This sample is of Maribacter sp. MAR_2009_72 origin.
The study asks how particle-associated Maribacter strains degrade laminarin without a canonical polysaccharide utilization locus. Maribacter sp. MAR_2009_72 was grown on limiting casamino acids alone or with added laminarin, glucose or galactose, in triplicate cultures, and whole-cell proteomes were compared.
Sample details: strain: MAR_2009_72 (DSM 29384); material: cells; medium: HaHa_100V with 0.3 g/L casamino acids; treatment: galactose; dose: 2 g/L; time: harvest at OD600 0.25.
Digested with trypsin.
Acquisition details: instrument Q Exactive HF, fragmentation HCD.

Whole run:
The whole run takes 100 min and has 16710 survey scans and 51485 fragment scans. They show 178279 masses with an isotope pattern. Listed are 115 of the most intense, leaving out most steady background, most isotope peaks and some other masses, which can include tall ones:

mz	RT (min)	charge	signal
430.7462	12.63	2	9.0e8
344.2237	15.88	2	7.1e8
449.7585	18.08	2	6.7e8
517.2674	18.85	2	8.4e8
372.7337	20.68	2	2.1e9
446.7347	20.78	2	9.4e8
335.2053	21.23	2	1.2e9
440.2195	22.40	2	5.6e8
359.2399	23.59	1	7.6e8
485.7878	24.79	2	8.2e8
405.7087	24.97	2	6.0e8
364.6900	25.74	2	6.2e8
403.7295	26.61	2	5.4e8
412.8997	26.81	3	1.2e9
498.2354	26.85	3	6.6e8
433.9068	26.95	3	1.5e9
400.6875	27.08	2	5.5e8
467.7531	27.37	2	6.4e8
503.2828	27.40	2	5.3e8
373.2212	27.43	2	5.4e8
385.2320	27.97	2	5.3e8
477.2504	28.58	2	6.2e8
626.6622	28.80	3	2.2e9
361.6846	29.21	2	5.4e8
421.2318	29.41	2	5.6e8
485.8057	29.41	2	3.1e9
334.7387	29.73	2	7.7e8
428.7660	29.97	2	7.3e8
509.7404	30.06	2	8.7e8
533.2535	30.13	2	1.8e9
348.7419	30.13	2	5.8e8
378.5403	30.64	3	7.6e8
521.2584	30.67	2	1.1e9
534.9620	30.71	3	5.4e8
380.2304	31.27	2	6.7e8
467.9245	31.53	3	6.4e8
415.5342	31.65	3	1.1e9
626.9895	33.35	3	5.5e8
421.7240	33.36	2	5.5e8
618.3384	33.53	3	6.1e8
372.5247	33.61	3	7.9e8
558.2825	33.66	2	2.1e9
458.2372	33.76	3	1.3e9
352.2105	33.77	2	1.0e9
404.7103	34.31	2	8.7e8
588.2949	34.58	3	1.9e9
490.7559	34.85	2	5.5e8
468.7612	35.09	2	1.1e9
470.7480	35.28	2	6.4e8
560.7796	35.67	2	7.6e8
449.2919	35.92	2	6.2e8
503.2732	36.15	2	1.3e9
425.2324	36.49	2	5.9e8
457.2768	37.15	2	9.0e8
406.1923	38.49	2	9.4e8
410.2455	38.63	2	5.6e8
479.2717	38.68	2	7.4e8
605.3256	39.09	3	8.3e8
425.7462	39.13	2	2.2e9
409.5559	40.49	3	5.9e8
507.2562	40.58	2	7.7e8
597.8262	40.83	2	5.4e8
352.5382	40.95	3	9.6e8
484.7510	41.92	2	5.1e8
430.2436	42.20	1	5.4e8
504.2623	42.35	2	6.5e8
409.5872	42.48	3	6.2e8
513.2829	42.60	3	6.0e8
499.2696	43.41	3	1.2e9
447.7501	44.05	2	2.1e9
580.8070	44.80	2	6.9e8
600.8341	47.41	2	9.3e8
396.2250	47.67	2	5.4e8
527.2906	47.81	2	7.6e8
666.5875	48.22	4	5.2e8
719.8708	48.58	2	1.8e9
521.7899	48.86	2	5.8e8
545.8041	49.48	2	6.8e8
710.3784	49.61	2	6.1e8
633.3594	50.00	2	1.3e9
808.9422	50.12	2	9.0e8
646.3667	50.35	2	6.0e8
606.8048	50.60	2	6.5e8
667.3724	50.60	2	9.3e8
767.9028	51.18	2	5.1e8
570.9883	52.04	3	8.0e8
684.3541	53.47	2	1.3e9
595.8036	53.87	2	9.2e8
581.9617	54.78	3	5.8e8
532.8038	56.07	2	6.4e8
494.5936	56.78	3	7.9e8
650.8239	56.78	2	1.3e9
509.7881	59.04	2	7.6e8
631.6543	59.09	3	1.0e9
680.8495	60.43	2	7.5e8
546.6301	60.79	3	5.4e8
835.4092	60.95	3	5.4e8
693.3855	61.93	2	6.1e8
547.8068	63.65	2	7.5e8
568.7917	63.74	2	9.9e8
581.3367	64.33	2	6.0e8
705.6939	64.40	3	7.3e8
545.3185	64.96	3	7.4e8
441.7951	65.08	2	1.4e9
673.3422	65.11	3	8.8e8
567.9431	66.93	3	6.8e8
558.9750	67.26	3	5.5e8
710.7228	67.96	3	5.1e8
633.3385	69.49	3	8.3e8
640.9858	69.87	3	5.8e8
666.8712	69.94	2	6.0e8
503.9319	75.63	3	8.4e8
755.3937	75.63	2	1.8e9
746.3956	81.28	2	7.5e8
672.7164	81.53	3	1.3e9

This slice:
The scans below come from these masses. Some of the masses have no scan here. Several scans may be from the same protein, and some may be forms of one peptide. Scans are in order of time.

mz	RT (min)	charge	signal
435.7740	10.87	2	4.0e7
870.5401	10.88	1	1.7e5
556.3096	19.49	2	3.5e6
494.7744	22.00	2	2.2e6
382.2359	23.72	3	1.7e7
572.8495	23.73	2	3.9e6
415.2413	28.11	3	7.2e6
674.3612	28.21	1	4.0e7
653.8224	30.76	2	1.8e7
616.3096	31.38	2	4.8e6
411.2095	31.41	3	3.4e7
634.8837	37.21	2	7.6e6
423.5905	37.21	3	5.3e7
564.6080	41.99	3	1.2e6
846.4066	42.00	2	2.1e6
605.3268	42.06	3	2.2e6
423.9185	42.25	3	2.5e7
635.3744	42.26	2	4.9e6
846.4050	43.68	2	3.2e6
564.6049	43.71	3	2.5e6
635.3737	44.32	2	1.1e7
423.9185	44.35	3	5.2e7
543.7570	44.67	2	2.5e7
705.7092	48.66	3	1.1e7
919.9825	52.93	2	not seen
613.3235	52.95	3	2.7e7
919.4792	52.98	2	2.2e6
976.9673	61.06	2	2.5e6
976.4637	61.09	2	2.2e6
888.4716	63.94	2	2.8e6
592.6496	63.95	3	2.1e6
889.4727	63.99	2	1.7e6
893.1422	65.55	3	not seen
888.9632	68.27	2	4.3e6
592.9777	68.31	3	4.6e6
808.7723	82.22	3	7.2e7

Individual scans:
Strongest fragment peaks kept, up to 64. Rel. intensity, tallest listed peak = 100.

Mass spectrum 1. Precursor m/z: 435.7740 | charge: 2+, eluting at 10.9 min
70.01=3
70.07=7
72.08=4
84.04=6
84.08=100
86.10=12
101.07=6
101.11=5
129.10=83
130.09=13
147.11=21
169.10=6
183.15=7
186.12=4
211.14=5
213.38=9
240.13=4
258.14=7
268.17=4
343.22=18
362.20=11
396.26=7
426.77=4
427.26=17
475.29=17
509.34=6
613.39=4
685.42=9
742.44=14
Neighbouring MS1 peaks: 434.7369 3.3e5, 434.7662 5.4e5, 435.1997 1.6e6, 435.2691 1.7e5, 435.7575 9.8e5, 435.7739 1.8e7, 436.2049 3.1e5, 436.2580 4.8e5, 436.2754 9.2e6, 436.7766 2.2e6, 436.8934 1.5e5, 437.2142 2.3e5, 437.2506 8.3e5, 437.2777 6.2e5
Peaks accounted for:
| m/z | ion |
|---|---|
| 84.08 | imm(K-NH3) |
| 129.10 | y1-H2O+ |
| 147.11 | y1+ |
| 343.22 | y6++ |
| 475.29 | y4+ |
| 427.26 | precursor-NH3++ |
| 742.44 | y7+ |
| 130.09 | y1-NH3+ |
| 86.10 | imm(L/I) |
| 362.20 | y3+ |
| 685.42 | y6+ |
| 258.14 | y2-NH3+ |
| 70.07 | imm(P) |
| 183.15 | internal-PI-CO |
| 396.26 | b4+ |
| 101.07 | imm(Q) |
| 509.34 | b5+ |
| 169.10 | b2-NH3+ |
| 84.04 | imm(Q-NH3) |
| 101.11 | a1+ |
| 211.14 | internal-PI |
| 268.17 | internal-GPI |
| 426.77 | precursor-H2O++ |
| 186.12 | b2+ |
Possible identities:
1. KGPILSQK | high

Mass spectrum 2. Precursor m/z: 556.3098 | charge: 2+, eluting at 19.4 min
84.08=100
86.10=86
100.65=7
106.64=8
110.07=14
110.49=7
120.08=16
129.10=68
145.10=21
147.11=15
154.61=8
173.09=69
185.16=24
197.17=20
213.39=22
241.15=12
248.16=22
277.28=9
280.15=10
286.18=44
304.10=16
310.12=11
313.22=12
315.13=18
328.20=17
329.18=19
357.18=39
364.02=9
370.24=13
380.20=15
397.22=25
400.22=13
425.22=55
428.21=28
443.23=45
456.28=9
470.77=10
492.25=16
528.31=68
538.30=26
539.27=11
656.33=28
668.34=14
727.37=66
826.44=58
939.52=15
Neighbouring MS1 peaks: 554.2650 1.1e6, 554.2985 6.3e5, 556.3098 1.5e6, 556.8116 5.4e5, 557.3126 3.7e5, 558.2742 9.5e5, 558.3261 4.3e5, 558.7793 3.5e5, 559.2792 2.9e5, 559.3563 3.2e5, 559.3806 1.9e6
Peaks accounted for:
| m/z | ion |
|---|---|
| 84.08 | imm(K-NH3) |
| 86.10 | imm(L/I) |
| 173.09 | b2+ |
| 129.10 | y1-H2O+ |
| 727.37 | y7+ |
| 826.44 | y8+ |
| 286.18 | b3+ |
| 656.33 | y6+ |
| 248.16 | y2+ |
| 145.10 | a2+ |
| 147.11 | y1+ |
| 939.52 | y9+ |
| 110.07 | imm(H) |
| 456.28 | b5+ |
Possible identities:
1. TAIVAVGHDTK | high

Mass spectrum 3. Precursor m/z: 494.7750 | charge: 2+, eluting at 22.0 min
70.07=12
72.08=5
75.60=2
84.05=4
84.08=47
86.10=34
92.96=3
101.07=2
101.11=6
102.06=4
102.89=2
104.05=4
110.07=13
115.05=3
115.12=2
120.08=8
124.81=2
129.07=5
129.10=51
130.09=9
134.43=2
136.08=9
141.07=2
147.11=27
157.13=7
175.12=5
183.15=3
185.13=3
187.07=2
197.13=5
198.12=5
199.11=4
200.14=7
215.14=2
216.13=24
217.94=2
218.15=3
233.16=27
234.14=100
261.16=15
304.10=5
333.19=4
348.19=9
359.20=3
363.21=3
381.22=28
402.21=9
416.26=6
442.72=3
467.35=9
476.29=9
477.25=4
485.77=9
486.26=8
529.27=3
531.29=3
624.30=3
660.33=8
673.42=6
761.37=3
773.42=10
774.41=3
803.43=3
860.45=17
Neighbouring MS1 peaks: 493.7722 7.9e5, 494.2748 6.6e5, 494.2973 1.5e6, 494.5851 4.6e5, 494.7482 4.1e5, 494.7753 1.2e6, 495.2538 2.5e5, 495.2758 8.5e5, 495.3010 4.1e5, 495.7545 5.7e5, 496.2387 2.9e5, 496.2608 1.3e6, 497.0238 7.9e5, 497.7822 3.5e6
Peaks accounted for:
| m/z | ion |
|---|---|
| 84.08 | imm(K-NH3) |
| 86.10 | imm(L/I) |
| 216.13 | b2+ |
| 860.45 | y8+ |
| 773.42 | y7+ |
| 485.77 | precursor-H2O++ |
| 486.26 | precursor-NH3++ |
| 660.33 | y6+ |
| 416.26 | y4+ |
| 101.11 | a1+ |
| 175.12 | y1+ |
| 198.12 | b2-H2O+ |
| 84.05 | imm(E-H2O) |
| 102.06 | imm(E) |
| 199.11 | b2-NH3+ |
| 531.29 | y5+ |
Possible identities:
1. KSIEDAGLR | high

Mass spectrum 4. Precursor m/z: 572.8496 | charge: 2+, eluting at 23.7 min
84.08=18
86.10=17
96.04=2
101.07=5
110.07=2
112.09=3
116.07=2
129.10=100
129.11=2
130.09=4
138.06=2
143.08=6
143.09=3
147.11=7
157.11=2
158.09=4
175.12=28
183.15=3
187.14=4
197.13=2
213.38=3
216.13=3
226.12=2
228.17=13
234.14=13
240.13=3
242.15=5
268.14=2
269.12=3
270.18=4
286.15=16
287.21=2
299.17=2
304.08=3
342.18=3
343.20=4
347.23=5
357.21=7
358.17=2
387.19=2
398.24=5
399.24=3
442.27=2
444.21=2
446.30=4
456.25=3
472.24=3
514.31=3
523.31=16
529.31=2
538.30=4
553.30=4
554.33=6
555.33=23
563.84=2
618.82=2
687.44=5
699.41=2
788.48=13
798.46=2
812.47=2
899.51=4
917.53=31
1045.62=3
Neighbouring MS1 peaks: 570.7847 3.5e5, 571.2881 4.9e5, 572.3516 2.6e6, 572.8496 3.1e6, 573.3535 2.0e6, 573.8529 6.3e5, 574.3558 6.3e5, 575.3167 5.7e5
Peaks accounted for:
| m/z | ion |
|---|---|
| 129.10 | y1-H2O+ |
| 917.53 | y8+ |
| 84.08 | imm(K-NH3) |
| 86.10 | imm(L/I) |
| 523.31 | y9++ |
| 788.48 | y7+ |
| 234.14 | y2+ |
| 228.17 | b2+ |
| 147.11 | y1+ |
| 357.21 | b3+ |
| 554.33 | b5-NH3+ |
| 347.23 | y3+ |
| 101.07 | imm(Q) |
| 687.44 | y6+ |
| 130.09 | y1-NH3+ |
| 446.30 | y4+ |
| 899.51 | y8-H2O+ |
| 343.20 | internal-TIQ |
| 514.31 | y9-H2O++ |
| 1045.62 | y9+ |
| 216.13 | y2-H2O+ |
| 472.24 | internal-ETIQ |
| 563.84 | precursor-H2O++ |
| 699.41 | b6+ |
| 442.27 | internal-TIQV |
| 798.46 | b7+ |
Possible identities:
1. VKETIQVISK | high

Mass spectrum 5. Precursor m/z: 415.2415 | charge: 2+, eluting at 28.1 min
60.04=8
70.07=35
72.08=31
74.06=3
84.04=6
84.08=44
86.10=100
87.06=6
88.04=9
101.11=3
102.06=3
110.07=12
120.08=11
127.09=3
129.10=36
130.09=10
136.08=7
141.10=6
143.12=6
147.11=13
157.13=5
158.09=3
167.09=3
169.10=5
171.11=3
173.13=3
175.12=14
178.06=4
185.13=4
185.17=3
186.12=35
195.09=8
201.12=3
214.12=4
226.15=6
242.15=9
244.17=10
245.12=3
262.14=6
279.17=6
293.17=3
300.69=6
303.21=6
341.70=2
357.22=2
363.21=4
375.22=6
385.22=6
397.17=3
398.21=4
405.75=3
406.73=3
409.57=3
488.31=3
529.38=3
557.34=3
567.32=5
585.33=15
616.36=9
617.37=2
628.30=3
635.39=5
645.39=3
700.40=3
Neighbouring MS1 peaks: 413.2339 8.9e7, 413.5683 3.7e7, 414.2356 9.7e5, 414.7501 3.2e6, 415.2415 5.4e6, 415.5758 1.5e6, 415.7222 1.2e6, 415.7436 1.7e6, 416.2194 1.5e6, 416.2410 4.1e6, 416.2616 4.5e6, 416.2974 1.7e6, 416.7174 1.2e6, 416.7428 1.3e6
Peaks accounted for:
| m/z | ion |
|---|---|
| 86.10 | imm(L/I) |
| 84.08 | imm(K-NH3) |
| 129.10 | y1-H2O+ |
| 186.12 | a2+ |
| 72.08 | imm(V) |
| 147.11 | y1+ |
| 130.09 | y1-NH3+ |
| 88.04 | imm(D) |
| 616.36 | y6+ |
| 242.15 | internal-GAI |
| 262.14 | y2+ |
| 87.06 | a1+ |
| 375.22 | y3+ |
| 214.12 | b2+ |
| 101.11 | imm(K) |
| 406.73 | precursor-NH3++ |
Possible identities:
1. NVGAIIDK | medium

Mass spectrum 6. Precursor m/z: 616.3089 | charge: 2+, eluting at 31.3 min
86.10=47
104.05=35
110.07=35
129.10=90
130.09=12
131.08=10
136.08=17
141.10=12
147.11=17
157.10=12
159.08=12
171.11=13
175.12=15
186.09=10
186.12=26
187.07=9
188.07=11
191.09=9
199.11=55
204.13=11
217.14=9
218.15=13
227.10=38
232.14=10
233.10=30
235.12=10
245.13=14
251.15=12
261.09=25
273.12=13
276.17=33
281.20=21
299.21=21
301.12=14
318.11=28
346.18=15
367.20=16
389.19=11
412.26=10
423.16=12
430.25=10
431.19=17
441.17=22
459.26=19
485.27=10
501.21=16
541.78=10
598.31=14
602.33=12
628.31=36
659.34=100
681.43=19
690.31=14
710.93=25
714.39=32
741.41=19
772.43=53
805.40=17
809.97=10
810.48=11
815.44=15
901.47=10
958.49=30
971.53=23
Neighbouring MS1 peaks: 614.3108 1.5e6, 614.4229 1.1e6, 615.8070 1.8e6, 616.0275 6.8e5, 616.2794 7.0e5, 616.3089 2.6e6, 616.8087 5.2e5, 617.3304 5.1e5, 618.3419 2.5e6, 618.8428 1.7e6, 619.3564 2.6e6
Peaks accounted for:
| m/z | ion |
|---|---|
| 129.10 | y1-H2O+ |
| 86.10 | imm(L/I) |
| 110.07 | imm(H) |
| 104.05 | imm(M) |
| 714.39 | y6+ |
| 233.10 | a2+ |
| 318.11 | b3+ |
| 186.12 | y2-H2O+ |
| 261.09 | b2+ |
| 971.53 | y9+ |
| 147.11 | y1+ |
| 136.08 | imm(Y) |
| 367.20 | y3+ |
| 815.44 | y7+ |
| 130.09 | y1-NH3+ |
| 204.13 | y2+ |
| 541.78 | y10-H2O++ |
Possible identities:
1. MEGVTPHIYGK | high

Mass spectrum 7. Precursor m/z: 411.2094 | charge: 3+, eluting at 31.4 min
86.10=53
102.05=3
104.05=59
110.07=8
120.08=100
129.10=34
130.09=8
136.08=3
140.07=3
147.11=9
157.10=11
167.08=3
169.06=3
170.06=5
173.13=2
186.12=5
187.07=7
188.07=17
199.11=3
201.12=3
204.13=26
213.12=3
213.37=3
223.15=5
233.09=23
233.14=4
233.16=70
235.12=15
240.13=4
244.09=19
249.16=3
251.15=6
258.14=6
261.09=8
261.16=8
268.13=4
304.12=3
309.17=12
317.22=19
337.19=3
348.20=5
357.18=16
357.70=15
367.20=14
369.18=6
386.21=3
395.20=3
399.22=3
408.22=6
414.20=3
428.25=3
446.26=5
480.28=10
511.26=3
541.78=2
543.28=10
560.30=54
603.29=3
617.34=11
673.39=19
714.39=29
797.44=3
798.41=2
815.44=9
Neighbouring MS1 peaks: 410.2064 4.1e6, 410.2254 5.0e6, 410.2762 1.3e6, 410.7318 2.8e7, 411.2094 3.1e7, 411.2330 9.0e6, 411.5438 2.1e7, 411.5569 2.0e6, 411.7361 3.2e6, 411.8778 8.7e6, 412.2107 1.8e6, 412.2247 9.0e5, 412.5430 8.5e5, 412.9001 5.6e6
The same neutral mass as scan 6, in a different charge state and at about the same time. Shared peaks include scan 6's b2+, y1+, y2+, y3+, y6+ and y7+.
Peaks accounted for:
| m/z | ion |
|---|---|
| 104.05 | imm(M) |
| 86.10 | imm(L/I) |
| 129.10 | y1-H2O+ |
| 714.39 | y6+ |
| 204.13 | y2+ |
| 233.09 | a2+ |
| 357.70 | y6++ |
| 367.20 | y3+ |
| 309.17 | y5++ |
| 617.34 | y5+ |
| 480.28 | y4+ |
| 815.44 | y7+ |
| 147.11 | y1+ |
| 110.07 | imm(H) |
| 130.09 | y1-NH3+ |
| 261.09 | b2+ |
| 408.22 | y7++ |
| 258.14 | internal-GVT |
| 348.20 | internal-PHI |
| 186.12 | y2-H2O+ |
| 240.13 | internal-GVT-H2O |
| 511.26 | internal-PHIY |
| 102.05 | imm(E) |
| 399.22 | y7-H2O++ |
| 797.44 | y7-H2O+ |
| 136.08 | imm(Y) |
| 798.41 | y7-NH3+ |
| 541.78 | y10-H2O++ |
Possible identities:
1. MEGVTPHIYGK | high
Likely also present: FINEIGK (2+), giving b2+ 261.16, y3+ 317.22, y4+ 446.26, y5+ 560.30, y6+ 673.39

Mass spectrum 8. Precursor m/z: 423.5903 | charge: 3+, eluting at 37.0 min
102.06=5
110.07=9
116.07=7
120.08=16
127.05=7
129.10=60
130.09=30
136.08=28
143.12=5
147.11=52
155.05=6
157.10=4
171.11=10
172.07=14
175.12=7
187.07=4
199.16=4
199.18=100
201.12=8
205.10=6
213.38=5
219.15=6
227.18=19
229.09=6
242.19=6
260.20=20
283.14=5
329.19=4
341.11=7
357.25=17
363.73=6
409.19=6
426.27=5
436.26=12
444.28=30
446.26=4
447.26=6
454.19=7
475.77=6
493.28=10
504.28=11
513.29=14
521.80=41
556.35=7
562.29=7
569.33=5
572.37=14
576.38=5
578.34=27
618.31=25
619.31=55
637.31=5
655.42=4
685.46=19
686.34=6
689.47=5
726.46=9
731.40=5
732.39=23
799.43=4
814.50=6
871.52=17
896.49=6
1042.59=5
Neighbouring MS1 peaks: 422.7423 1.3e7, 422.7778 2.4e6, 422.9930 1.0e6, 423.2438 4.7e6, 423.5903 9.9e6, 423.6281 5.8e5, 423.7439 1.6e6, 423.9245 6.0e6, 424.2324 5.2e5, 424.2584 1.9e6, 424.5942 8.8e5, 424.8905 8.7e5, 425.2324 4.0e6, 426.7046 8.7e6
Peaks accounted for:
| m/z | ion |
|---|---|
| 199.18 | a2+ |
| 129.10 | y1-H2O+ |
| 147.11 | y1+ |
| 521.80 | y10++ |
| 444.28 | y4+ |
| 130.09 | y1-NH3+ |
| 578.34 | y11++ |
| 260.20 | y2+ |
| 227.18 | b2+ |
| 685.46 | y6+ |
| 871.52 | y8+ |
| 357.25 | y3+ |
| 513.29 | y10-NH3++ |
| 572.37 | y5+ |
| 172.07 | internal-GN |
| 436.26 | y8++ |
| 171.11 | internal-LG |
| 493.28 | y9++ |
| 229.09 | internal-GNG |
| 242.19 | y2-H2O+ |
| 814.50 | y7+ |
| 102.06 | imm(E) |
| 426.27 | y4-H2O+ |
| 143.12 | internal-LG-CO |
| 569.33 | y11-H2O++ |
| 1042.59 | y10+ |
| 187.07 | internal-GE |
| 329.19 | y9+++ |
Possible identities:
1. ILGNGELKSPLK | high

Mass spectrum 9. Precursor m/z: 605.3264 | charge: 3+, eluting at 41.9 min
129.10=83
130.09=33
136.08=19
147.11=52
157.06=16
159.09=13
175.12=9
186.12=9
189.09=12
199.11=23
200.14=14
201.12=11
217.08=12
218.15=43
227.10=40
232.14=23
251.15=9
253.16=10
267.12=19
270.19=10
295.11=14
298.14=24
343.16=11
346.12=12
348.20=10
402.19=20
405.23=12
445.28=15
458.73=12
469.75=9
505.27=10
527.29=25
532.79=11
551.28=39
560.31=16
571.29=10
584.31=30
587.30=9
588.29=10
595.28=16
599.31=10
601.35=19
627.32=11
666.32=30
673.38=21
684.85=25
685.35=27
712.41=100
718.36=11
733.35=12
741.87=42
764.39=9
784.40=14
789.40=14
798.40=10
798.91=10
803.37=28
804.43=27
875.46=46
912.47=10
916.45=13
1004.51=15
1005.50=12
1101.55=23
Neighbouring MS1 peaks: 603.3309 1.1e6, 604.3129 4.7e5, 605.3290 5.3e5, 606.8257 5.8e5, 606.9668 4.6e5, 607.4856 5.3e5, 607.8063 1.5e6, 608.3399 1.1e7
Peaks accounted for: nothing assigned
Possible identities: not identified

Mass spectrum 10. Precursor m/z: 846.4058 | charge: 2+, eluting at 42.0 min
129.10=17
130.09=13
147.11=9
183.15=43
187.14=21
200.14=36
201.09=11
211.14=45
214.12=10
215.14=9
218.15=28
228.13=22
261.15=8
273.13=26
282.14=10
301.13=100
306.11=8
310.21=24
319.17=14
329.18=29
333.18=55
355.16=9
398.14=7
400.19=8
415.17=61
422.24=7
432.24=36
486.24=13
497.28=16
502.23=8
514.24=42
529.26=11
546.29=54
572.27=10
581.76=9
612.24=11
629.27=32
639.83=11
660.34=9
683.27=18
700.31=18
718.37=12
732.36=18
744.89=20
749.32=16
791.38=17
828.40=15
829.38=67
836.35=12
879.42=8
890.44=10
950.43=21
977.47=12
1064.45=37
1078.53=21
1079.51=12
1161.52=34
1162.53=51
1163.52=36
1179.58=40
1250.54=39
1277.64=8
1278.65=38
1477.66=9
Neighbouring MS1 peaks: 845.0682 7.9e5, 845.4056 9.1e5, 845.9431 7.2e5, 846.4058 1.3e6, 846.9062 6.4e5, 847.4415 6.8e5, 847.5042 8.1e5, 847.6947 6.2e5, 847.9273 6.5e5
Peaks accounted for:
| m/z | ion |
|---|---|
| 1250.54 | y12+ |
| 1064.45 | y10+ |
| 1163.52 | y11+ |
| 329.18 | b3+ |
| 187.14 | a2+ |
| 749.32 | y7+ |
| 319.17 | y3+ |
| 836.35 | y8+ |
| 215.14 | b2+ |
| 1477.66 | y14+ |
Possible identities:
1. TINISVNNSPSMN[Deamidated]GSR | fairly high

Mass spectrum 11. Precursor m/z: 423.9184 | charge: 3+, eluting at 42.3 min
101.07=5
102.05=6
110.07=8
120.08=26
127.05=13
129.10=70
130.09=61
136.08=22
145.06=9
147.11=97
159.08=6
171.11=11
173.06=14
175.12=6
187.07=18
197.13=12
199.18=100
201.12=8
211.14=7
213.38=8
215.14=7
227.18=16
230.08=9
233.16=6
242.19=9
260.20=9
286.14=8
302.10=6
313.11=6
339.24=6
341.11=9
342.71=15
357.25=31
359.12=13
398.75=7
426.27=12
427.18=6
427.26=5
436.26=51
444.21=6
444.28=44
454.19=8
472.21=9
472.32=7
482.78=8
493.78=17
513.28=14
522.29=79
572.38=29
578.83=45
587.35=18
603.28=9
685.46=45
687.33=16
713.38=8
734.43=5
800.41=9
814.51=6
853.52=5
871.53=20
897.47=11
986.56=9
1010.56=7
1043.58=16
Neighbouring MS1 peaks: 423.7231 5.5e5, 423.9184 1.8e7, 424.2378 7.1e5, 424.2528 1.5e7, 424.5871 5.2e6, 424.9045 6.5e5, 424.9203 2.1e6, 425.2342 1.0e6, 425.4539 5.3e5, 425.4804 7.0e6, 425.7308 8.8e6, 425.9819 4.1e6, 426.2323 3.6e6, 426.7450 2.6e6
Compared with scan 8, this peptide measures about 0.98 Da heavier. The peaks in common include that scan's y2+, y3+, y4+, y5+, y6+, y7+, y8+ and y8++. Shifted by that mass, divided by the ion's charge: scan 8's y9++ to 493.78, y10+ to 1043.58, y10++ to 522.29, y11++ to 578.83.
Peaks accounted for:
| m/z | ion |
|---|---|
| 199.18 | a2+ |
| 147.11 | y1+ |
| 522.29 | y10++ |
| 129.10 | y1-H2O+ |
| 130.09 | y1-NH3+ |
| 436.26 | y8++ |
| 685.46 | y6+ |
| 578.83 | y11++ |
| 444.28 | y4+ |
| 357.25 | y3+ |
| 572.38 | y5+ |
| 871.53 | y8+ |
| 187.07 | internal-GE |
| 493.78 | y9++ |
| 1043.58 | y10+ |
| 227.18 | b2+ |
| 513.28 | y10-H2O++ |
| 173.06 | internal-GN[Deamidated] |
| 359.12 | internal-GN[Deamidated]GE |
| 426.27 | y4-H2O+ |
| 171.11 | internal-LG |
| 260.20 | y2+ |
| 986.56 | y9+ |
| 145.06 | internal-GN[Deamidated]-CO |
| 230.08 | internal-GN[Deamidated]G |
| 242.19 | y2-H2O+ |
| 286.14 | internal-LGN[Deamidated] |
| 1010.56 | b10+ |
| 211.14 | internal-PL |
| 398.75 | y7-H2O++ |
| 159.08 | internal-GE-CO |
| 814.51 | y7+ |
| 102.05 | imm(E) |
| 339.24 | y3-H2O+ |
| 302.10 | internal-N[Deamidated]GE |
| 853.52 | y8-H2O+ |
Possible identities:
1. ILGN[Deamidated]GELKSPLK | high

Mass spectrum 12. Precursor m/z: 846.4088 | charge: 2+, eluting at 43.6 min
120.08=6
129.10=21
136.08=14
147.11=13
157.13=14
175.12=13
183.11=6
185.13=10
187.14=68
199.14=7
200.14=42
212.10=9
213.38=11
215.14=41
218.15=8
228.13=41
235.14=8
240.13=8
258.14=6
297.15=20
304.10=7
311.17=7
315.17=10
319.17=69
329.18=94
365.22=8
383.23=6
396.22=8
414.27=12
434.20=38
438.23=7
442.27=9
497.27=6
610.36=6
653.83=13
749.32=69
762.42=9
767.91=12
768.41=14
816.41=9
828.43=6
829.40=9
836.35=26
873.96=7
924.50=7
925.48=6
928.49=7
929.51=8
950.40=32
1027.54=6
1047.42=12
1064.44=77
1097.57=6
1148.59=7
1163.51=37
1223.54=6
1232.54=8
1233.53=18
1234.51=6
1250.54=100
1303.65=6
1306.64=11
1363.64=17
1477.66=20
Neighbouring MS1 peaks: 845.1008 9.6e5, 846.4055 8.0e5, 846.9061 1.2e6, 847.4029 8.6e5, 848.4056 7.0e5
The same precursor as scan 10, but 2 min later. The peaks in common include scan 10's b3+, y3+, y7+, y8+, y10+, y11+, y12+ and y14+.
Peaks accounted for:
| m/z | ion |
|---|---|
| 1250.54 | y12+ |
| 329.18 | b3+ |
| 1064.44 | y10+ |
| 749.32 | y7+ |
| 319.17 | y3+ |
| 187.14 | a2+ |
| 200.14 | internal-IN-CO |
| 215.14 | b2+ |
| 228.13 | internal-IN |
| 434.20 | y4+ |
| 1163.51 | y11+ |
| 950.40 | y9+ |
| 836.35 | y8+ |
| 297.15 | internal-NIS-H2O |
| 1477.66 | y14+ |
| 175.12 | y1+ |
| 1047.42 | y10-NH3+ |
| 414.27 | a4+ |
| 315.17 | internal-NIS |
| 442.27 | b4+ |
| 311.17 | b3-H2O+ |
| 925.48 | b9-H2O+ |
Possible identities:
1. TINISVNNSPSMN[Deamidated]GSR | high

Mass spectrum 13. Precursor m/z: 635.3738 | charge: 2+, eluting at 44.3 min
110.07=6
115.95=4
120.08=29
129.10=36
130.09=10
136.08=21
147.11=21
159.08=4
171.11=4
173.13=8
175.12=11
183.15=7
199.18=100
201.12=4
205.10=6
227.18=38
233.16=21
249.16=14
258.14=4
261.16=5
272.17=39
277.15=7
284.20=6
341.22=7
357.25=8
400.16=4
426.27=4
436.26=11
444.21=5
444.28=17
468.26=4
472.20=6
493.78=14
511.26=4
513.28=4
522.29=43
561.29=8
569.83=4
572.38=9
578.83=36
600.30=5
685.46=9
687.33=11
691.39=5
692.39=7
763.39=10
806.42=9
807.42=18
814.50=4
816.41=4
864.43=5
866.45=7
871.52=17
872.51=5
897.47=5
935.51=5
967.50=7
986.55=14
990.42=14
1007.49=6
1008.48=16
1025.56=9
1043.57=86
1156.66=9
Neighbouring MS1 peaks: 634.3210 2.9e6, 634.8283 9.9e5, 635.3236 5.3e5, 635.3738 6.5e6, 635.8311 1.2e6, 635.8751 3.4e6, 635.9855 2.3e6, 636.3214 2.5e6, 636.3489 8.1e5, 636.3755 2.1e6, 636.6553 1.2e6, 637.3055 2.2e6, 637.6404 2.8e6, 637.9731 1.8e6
The same neutral mass as scan 11, in a different charge state, but 2 min later. The peaks in common include that scan's y7+, y8+, y8++, y9+, y9++, y10+, y10++ and y11++.
Peaks accounted for:
| m/z | ion |
|---|---|
| 199.18 | a2+ |
| 1043.57 | y10+ |
| 522.29 | y10++ |
| 227.18 | b2+ |
| 129.10 | y1-H2O+ |
| 578.83 | y11++ |
| 147.11 | y1+ |
| 444.28 | y4+ |
| 871.52 | y8+ |
| 986.55 | y9+ |
| 493.78 | y9++ |
| 436.26 | y8++ |
| 130.09 | y1-NH3+ |
| 1156.66 | y11+ |
| 572.38 | y5+ |
| 685.46 | y6+ |
| 1025.56 | y10-H2O+ |
| 357.25 | y3+ |
| 284.20 | b3+ |
| 569.83 | y11-H2O++ |
| 814.50 | y7+ |
| 426.27 | y4-H2O+ |
| 513.28 | y10-H2O++ |
| 171.11 | internal-LG |
Possible identities:
1. ILGN[Deamidated]GELKSPLK | high

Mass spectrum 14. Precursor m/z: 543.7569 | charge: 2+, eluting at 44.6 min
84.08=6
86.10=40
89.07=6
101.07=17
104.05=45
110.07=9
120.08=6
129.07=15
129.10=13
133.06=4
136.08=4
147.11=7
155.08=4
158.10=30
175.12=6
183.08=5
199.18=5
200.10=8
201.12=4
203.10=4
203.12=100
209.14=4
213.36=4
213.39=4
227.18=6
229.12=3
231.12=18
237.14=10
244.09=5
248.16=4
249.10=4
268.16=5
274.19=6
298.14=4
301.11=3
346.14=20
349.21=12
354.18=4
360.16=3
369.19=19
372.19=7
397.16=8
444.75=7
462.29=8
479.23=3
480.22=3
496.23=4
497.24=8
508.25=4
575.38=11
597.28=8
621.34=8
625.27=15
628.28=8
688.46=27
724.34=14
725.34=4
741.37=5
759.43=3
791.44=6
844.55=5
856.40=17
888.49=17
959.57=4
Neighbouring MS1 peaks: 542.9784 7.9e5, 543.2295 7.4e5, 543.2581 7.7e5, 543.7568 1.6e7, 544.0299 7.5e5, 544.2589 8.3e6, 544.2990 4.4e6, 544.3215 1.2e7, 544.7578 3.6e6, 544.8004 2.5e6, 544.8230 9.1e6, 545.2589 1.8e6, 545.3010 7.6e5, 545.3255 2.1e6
Peaks accounted for:
| m/z | ion |
|---|---|
| 203.12 | a2+ |
| 104.05 | imm(M) |
| 86.10 | imm(L/I) |
| 346.14 | b3+ |
| 369.19 | y3+ |
| 231.12 | b2+ |
| 101.07 | imm(Q) |
| 856.40 | y7+ |
| 724.34 | y6-NH3+ |
| 237.14 | internal-HV |
| 110.07 | imm(H) |
| 497.24 | y4+ |
| 628.28 | y5+ |
| 397.16 | internal-MQH |
| 741.37 | y6+ |
| 209.14 | internal-HV-CO |
| 133.06 | y1+ |
| 201.12 | internal-DL-CO |
| 496.23 | internal-MQHV |
| 229.12 | internal-DL |
| 479.23 | y4-H2O+ |
| 480.22 | y4-NH3+ |
| 360.16 | internal-DLM |
Possible identities:
1. MVDLMQHVN | high

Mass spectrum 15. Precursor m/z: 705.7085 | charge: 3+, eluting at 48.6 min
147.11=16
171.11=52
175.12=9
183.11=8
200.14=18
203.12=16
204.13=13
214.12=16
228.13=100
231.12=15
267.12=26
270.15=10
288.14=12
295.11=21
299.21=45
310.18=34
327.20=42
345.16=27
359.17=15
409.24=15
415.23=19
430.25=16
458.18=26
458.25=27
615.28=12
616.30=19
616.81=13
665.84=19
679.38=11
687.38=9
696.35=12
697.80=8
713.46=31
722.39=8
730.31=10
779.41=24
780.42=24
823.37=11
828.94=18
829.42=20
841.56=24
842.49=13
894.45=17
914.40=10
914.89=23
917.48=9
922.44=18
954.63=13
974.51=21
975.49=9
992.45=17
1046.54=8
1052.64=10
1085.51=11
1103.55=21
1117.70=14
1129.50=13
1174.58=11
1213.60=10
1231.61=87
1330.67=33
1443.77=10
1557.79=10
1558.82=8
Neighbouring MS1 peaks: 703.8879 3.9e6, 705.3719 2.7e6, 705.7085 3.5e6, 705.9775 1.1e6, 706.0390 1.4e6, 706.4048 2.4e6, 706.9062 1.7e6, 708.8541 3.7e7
Peaks accounted for:
| m/z | ion |
|---|---|
| 228.13 | b3+ |
| 1231.61 | y12+ |
| 171.11 | b2+ |
| 299.21 | a4+ |
| 327.20 | b4+ |
| 310.18 | y2+ |
| 1330.67 | y13+ |
| 458.25 | b5+ |
| 345.16 | internal-MVN |
| 780.42 | y7+ |
| 779.41 | y15++ |
| 974.51 | y9+ |
| 1103.55 | y10+ |
| 665.84 | y13++ |
| 616.30 | y12++ |
| 828.94 | y16++ |
| 200.14 | a3+ |
| 894.45 | y17++ |
| 214.12 | internal-VN |
| 430.25 | a5+ |
| 147.11 | y1+ |
| 203.12 | internal-VM-CO |
| 231.12 | internal-VM |
| 359.17 | internal-AGVM |
| 409.24 | y3+ |
| 288.14 | internal-GVM |
| 1174.58 | y11+ |
| 679.38 | y6+ |
| 1213.60 | y12-H2O+ |
| 1557.79 | y15+ |
| 1443.77 | y14+ |
| 975.49 | b20-H2O++ |
| 917.48 | y8+ |
| 722.39 | y14++ |
Possible identities:
1. VAGVMVNLVGAEGHTGNVVYK selected as M+1 | high

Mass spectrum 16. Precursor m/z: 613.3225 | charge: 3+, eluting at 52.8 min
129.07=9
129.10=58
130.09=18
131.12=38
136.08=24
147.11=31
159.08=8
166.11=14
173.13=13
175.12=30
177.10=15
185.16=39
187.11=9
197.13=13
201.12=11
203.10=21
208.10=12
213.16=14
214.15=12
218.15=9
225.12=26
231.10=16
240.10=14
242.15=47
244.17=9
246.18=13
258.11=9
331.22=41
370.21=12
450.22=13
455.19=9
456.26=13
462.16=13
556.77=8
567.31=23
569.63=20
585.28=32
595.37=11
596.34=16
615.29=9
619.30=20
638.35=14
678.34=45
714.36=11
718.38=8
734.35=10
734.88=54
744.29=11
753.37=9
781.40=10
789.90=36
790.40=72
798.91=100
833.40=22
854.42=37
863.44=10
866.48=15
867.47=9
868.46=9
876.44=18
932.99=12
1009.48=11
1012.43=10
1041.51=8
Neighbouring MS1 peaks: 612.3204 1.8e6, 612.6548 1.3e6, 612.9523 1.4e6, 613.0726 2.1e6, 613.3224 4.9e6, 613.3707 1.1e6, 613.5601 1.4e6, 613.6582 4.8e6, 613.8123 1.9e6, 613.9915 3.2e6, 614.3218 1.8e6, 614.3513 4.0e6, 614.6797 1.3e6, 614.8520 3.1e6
Peaks accounted for:
| m/z | ion |
|---|---|
| 798.91 | y13++ |
| 790.40 | y13-NH3++ |
| 734.88 | y12++ |
| 242.15 | b2+ |
| 678.34 | y11++ |
| 331.22 | y2+ |
| 854.42 | y14-NH3++ |
| 789.90 | y13-H2O++ |
| 175.12 | y1+ |
| 225.12 | b2-NH3+ |
| 166.11 | y2++ |
| 173.13 | internal-SI-CO |
| 370.21 | b3+ |
| 214.15 | a2+ |
| 1009.48 | y8-NH3+ |
| 201.12 | internal-SI |
| 734.35 | y6-NH3+ |
| 159.08 | internal-GT |
Possible identities:
1. LQQIESIQFGTFDRR | fairly high

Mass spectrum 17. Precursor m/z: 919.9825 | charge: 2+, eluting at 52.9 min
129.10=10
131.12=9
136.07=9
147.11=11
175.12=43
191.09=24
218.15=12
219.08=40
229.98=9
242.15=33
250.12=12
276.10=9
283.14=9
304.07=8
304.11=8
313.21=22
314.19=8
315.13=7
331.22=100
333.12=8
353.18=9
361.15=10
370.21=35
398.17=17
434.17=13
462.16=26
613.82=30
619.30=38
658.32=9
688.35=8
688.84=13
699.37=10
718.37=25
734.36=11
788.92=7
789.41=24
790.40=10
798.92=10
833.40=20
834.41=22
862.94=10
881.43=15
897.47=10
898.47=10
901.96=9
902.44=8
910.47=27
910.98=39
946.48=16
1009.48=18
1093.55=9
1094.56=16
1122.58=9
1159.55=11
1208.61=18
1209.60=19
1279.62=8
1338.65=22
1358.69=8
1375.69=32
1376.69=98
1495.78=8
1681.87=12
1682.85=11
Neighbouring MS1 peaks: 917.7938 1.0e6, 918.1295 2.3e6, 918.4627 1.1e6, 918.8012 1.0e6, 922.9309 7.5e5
Peaks accounted for:
| m/z | ion |
|---|---|
| 331.22 | y2+ |
| 1376.69 | b12-NH3+ isotope |
| 175.12 | y1+ |
| 910.98 | precursor-NH3++ |
| 370.21 | b3+ |
| 242.15 | b2+ |
| 1375.69 | b12-NH3+ |
| 613.82 | y10++ |
| 910.47 | precursor-H2O++ |
| 1338.65 | y11-NH3+ |
| 313.21 | y2-H2O+ |
| 1209.60 | y10-NH3+ |
| 1009.48 | y8-NH3+ |
| 1208.61 | y10-H2O+ |
| 881.43 | y7-NH3+ |
| 734.36 | y6-NH3+ |
| 790.40 | y13-NH3++ |
| 862.94 | y14++ |
| 798.92 | y13++ |
| 898.47 | y7+ |
| 699.37 | b6+ |
| 1122.58 | y9-NH3+ |
| 353.18 | b3-NH3+ |
| 314.19 | y2-NH3+ |
Possible identities:
1. LQQIESIQFGTFDRR selected as M+1 | high

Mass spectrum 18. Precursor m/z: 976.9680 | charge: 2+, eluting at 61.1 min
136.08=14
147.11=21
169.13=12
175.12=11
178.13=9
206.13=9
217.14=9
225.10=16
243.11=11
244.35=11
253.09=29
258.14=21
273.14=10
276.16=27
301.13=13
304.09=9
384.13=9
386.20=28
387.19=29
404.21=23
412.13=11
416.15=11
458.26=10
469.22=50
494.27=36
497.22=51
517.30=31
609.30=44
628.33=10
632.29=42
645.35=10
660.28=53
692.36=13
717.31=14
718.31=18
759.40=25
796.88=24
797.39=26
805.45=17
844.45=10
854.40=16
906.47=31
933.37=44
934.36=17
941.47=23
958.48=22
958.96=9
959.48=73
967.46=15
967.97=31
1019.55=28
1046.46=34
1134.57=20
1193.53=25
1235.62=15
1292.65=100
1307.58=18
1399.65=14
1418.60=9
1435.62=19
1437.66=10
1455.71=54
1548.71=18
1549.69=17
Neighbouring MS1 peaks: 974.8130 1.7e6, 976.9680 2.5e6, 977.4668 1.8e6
Peaks accounted for:
| m/z | ion |
|---|---|
| 1292.65 | y11+ |
| 1455.71 | y12+ |
| 660.28 | b5+ |
| 497.22 | b4+ |
| 469.22 | a4+ |
| 933.37 | b8+ |
| 632.29 | a5+ |
| 1046.46 | b9+ |
| 517.30 | y4+ |
| 906.47 | y7+ |
| 967.97 | precursor-NH3++ |
| 387.19 | y3-NH3+ |
| 253.09 | internal-DH |
| 1019.55 | y8+ |
| 386.20 | y3-H2O+ |
| 276.16 | y2+ |
| 797.39 | y13++ isotope |
| 1193.53 | b10+ |
| 759.40 | y6+ |
| 796.88 | y13++ |
| 404.21 | y3+ |
| 258.14 | y2-H2O+ |
| 147.11 | y1+ |
| 1134.57 | y9+ |
| 1435.62 | b12+ |
| 718.31 | b12++ |
| 1548.71 | b13+ |
| 1307.58 | b11+ |
| 225.10 | internal-DH-CO |
| 854.40 | y14++ |
| 1235.62 | y10+ |
| 967.46 | precursor-H2O++ |
| 136.08 | imm(Y) |
| 717.31 | b6+ |
| 301.13 | internal-HY |
| 416.15 | internal-DHY |
| 243.11 | internal-NQ |
| 645.35 | y5+ |
| 273.14 | internal-HY-CO |
| 628.33 | y5-NH3+ |
| 384.13 | internal-MDH |
| 217.14 | a2+ |
| 1418.60 | b12-NH3+ |
Possible identities:
1. LMDHYGTDIFNQLQEK selected as M+1 | high

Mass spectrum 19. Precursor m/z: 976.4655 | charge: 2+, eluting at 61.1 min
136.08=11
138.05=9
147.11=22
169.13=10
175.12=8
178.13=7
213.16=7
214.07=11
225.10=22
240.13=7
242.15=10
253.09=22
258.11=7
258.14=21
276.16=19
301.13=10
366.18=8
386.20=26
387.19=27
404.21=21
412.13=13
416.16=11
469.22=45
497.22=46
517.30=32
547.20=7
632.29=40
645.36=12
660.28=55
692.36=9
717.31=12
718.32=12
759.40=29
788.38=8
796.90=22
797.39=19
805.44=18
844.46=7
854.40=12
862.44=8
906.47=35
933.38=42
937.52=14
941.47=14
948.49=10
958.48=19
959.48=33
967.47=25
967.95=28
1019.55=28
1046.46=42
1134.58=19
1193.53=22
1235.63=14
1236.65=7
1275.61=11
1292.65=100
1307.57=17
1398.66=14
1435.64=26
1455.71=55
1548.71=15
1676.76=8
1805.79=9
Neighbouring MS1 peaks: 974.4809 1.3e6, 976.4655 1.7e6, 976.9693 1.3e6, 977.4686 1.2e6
Peaks accounted for:
| m/z | ion |
|---|---|
| 1292.65 | y11+ |
| 660.28 | b5+ |
| 1455.71 | y12+ |
| 497.22 | b4+ |
| 469.22 | a4+ |
| 1046.46 | b9+ |
| 933.38 | b8+ |
| 632.29 | a5+ |
| 906.47 | y7+ |
| 517.30 | y4+ |
| 759.40 | y6+ |
| 967.95 | precursor-NH3++ |
| 1019.55 | y8+ |
| 387.19 | y3-NH3+ |
| 1435.64 | b12+ |
| 386.20 | y3-H2O+ |
| 967.47 | precursor-H2O++ |
| 1193.53 | b10+ |
| 796.90 | y13++ |
| 225.10 | internal-DH-CO |
| 147.11 | y1+ |
| 253.09 | internal-DH |
| 258.14 | y2-H2O+ |
| 404.21 | y3+ |
| 276.16 | y2+ |
| 1134.58 | y9+ |
| 1307.57 | b11+ |
| 1548.71 | b13+ |
| 1235.63 | y10+ |
| 854.40 | y14++ |
| 645.36 | y5+ |
| 718.32 | b12++ |
| 717.31 | b6+ |
| 136.08 | imm(Y) |
| 1275.61 | y11-NH3+ |
| 416.16 | internal-DHY |
| 301.13 | internal-HY |
| 242.15 | internal-QL |
| 788.38 | y13-NH3++ |
| 1676.76 | b14+ |
| 547.20 | internal-MDHY |
| 258.11 | internal-QE |
Possible identities:
1. LMDHYGTDIFNQLQEK | high

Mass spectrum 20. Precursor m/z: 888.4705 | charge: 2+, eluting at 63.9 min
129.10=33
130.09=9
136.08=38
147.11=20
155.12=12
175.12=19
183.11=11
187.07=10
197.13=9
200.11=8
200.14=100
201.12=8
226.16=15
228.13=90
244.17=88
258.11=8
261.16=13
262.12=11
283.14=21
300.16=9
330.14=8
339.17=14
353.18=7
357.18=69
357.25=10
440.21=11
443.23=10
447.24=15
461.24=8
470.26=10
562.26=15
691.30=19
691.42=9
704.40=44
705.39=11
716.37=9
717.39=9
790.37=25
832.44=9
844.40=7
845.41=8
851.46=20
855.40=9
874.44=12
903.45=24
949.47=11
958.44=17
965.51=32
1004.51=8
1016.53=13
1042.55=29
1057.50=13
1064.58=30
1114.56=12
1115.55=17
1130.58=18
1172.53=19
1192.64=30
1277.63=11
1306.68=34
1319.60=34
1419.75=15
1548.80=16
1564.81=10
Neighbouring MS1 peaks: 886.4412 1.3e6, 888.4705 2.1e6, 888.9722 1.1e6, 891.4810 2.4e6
Peaks accounted for:
| m/z | ion |
|---|---|
| 200.14 | a2+ |
| 228.13 | b2+ |
| 244.17 | y2+ |
| 357.18 | b3+ |
| 704.40 | y6+ |
| 136.08 | imm(Y) |
| 1306.68 | y12+ |
| 129.10 | y1-H2O+ |
| 965.51 | y8+ |
| 1192.64 | y11+ |
| 1064.58 | y9+ |
| 851.46 | y7+ |
| 147.11 | y1+ |
| 1548.80 | y14+ |
| 226.16 | y2-H2O+ |
| 339.17 | b3-H2O+ |
| 183.11 | internal-SI-H2O |
| 262.12 | internal-NF |
| 470.26 | b4+ |
| 357.25 | y3+ |
| 130.09 | y1-NH3+ |
| 201.12 | internal-SI |
| 461.24 | internal-PYSI |
Possible identities:
1. NIELNGAVNFPYSIPK | high

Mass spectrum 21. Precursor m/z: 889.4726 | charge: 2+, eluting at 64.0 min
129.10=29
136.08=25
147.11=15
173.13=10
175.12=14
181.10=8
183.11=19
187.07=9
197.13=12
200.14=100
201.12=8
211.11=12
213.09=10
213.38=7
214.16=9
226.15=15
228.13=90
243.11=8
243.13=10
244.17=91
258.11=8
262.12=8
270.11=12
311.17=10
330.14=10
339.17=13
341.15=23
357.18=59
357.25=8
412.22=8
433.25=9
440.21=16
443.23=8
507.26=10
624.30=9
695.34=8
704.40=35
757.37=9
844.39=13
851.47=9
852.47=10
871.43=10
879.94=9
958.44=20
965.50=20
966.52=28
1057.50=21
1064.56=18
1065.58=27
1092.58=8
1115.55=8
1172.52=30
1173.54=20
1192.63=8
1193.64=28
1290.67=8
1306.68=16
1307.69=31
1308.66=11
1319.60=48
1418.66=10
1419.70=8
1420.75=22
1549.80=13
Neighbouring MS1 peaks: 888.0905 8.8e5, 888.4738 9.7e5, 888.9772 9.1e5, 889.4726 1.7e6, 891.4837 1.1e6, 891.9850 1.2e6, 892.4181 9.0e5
Peaks accounted for:
| m/z | ion |
|---|---|
| 200.14 | a2+ |
| 244.17 | y2+ |
| 228.13 | b2+ |
| 357.18 | b3+ |
| 704.40 | y6+ |
| 1307.69 | y12+ isotope |
| 129.10 | y1-H2O+ |
| 1193.64 | y11+ isotope |
| 136.08 | imm(Y) |
| 965.50 | y8+ |
| 183.11 | internal-SI-H2O |
| 1064.56 | y9+ |
| 1306.68 | y12+ |
| 147.11 | y1+ |
| 226.15 | y2-H2O+ |
| 339.17 | b3-H2O+ |
| 211.11 | b2-NH3+ |
| 852.47 | y7+ isotope |
| 243.13 | internal-IE |
| 173.13 | internal-SI-CO |
| 851.47 | y7+ |
| 879.94 | precursor-NH3++ |
| 624.30 | b6-NH3+ |
| 1419.70 | b13+ |
| 1192.63 | y11+ |
| 243.11 | internal-NGA |
| 201.12 | internal-SI |
| 357.25 | y3+ |
| 695.34 | b7-NH3+ |
| 262.12 | internal-NF |
Possible identities:
1. NIELNGAVNFPYSIPK selected as M+2 | high

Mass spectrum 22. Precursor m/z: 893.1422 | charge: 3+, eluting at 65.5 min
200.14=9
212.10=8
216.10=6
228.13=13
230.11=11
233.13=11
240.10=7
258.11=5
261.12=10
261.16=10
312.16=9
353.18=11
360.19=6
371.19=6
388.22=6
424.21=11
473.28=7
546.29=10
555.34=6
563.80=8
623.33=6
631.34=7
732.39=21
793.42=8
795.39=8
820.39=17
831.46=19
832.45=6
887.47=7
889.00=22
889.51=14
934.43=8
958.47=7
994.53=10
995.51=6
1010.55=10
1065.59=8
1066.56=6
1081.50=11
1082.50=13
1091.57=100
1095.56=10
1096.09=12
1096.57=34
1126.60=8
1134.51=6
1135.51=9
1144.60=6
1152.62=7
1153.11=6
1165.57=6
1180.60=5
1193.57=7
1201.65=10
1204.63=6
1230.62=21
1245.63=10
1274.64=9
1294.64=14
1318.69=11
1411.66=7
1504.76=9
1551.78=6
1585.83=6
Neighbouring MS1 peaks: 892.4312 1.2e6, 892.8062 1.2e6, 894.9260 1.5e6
Peaks accounted for:
| m/z | ion |
|---|---|
| 1091.57 | y11+ |
| 1230.62 | y24-NH3++ |
| 732.39 | y8+ |
| 831.46 | y9+ |
| 1318.69 | y13+ |
| 994.53 | y10+ |
| 1245.63 | b12+ |
| 546.29 | y11++ |
| 200.14 | b2+ |
| 793.42 | b15++ |
| 887.47 | b9+ |
| 631.34 | y7+ |
| 1585.83 | b15+ |
| 360.19 | internal-PYV |
| 623.33 | b12++ |
| 216.10 | internal-ASG |
| 555.34 | b5+ |
| 388.22 | y4+ |
| 371.19 | y4-NH3+ |
Possible identities:
1. AKIELSSSAQTEINLPYVTATASGPK selected as M+1 | fairly high

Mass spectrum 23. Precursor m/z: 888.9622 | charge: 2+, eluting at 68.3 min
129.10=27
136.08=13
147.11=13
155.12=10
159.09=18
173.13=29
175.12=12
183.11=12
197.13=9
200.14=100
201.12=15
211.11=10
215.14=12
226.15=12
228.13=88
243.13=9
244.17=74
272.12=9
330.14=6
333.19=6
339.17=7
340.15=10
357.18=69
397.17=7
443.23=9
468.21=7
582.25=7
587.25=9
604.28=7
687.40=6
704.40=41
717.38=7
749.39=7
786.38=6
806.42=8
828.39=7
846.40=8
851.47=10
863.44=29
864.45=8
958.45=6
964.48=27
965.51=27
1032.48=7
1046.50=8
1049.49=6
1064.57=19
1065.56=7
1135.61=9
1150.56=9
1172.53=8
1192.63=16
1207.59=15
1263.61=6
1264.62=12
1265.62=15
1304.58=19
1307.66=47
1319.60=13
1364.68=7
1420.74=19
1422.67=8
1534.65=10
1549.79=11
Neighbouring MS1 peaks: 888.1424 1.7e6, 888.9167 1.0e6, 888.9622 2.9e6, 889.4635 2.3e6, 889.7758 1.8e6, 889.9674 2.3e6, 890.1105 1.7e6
Compared with scan 20, this peptide measures about 0.98 Da heavier. Shared peaks include scan 20's b3+, y1+, y2+, y6+, y7+, y8+, y9+ and y11+. Shifted by that mass: that scan's y12+ to 1307.66, y14+ to 1549.79.
Peaks accounted for:
| m/z | ion |
|---|---|
| 200.14 | a2+ |
| 228.13 | b2+ |
| 244.17 | y2+ |
| 357.18 | b3+ |
| 1307.66 | y12+ |
| 704.40 | y6+ |
| 173.13 | internal-SI-CO |
| 129.10 | y1-H2O+ |
| 965.51 | y8+ |
| 1064.57 | y9+ |
| 1420.74 | y13+ |
| 1192.63 | y11+ |
| 201.12 | internal-SI |
| 147.11 | y1+ |
| 136.08 | imm(Y) |
| 215.14 | internal-IE-CO |
| 183.11 | internal-SI-H2O |
| 226.15 | y2-H2O+ |
| 1549.79 | y14+ |
| 340.15 | b3-NH3+ |
| 851.47 | y7+ |
| 211.11 | b2-NH3+ |
| 243.13 | internal-IE |
| 1135.61 | y10+ |
| 339.17 | b3-H2O+ |
Possible identities:
1. NIELN[Deamidated]GAVNFPYSIPK | high

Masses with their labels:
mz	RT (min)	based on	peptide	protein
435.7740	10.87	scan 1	KGPILSQK	-
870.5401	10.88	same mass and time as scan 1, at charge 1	KGPILSQK	-
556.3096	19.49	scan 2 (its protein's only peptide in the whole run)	TAIVAVGHDTK	Copper chaperone CopZ (A0A1H4JXN9) (rests on one peptide)
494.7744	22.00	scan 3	KSIEDAGLR	-
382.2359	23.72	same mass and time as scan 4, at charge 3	VKETIQVISK	purK
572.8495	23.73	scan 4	VKETIQVISK	purK
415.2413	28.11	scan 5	NVGAIIDK (uncertain)	-
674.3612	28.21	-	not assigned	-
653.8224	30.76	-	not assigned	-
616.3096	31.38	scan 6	MEGVTPHIYGK	purK
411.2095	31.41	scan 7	MEGVTPHIYGK	purK
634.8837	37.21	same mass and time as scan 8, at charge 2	ILGNGELKSPLK	-
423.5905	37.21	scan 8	ILGNGELKSPLK	-
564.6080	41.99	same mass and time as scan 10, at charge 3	TINISVNNSPSMN[Deamidated]GSR	-
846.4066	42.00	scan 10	TINISVNNSPSMN[Deamidated]GSR	-
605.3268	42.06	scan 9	not assigned	-
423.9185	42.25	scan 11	ILGN[Deamidated]GELKSPLK	-
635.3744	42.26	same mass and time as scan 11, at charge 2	ILGN[Deamidated]GELKSPLK	-
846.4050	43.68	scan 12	TINISVNNSPSMN[Deamidated]GSR	-
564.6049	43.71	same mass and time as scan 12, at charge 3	TINISVNNSPSMN[Deamidated]GSR	-
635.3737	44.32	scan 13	ILGN[Deamidated]GELKSPLK	-
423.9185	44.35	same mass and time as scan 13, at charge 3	ILGN[Deamidated]GELKSPLK	-
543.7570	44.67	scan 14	MVDLMQHVN	-
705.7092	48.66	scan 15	VAGVMVNLVGAEGHTGNVVYK selected as M+1	purK
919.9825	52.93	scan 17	LQQIESIQFGTFDRR selected as M+1	-
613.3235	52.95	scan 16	LQQIESIQFGTFDRR	-
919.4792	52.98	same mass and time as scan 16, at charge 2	LQQIESIQFGTFDRR	-
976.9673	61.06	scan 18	LMDHYGTDIFNQLQEK selected as M+1	-
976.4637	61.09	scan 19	LMDHYGTDIFNQLQEK	-
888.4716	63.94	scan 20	NIELNGAVNFPYSIPK	-
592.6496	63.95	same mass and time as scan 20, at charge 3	NIELNGAVNFPYSIPK	-
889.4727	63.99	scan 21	NIELNGAVNFPYSIPK selected as M+2	-
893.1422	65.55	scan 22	AKIELSSSAQTEINLPYVTATASGPK selected as M+1	dnaK
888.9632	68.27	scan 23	NIELN[Deamidated]GAVNFPYSIPK	-
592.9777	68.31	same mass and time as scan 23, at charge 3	NIELN[Deamidated]GAVNFPYSIPK	-
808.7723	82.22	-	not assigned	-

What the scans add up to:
- Scans 4, 6, 7 and 15: 3 peptides of N5-carboxyaminoimidazole ribonucleotide synthase (purK, A0ABY0URK4, Maribacter dokdonensis). These scans cover residues 308-328, 336-346 and 375-384 of its 384 residues.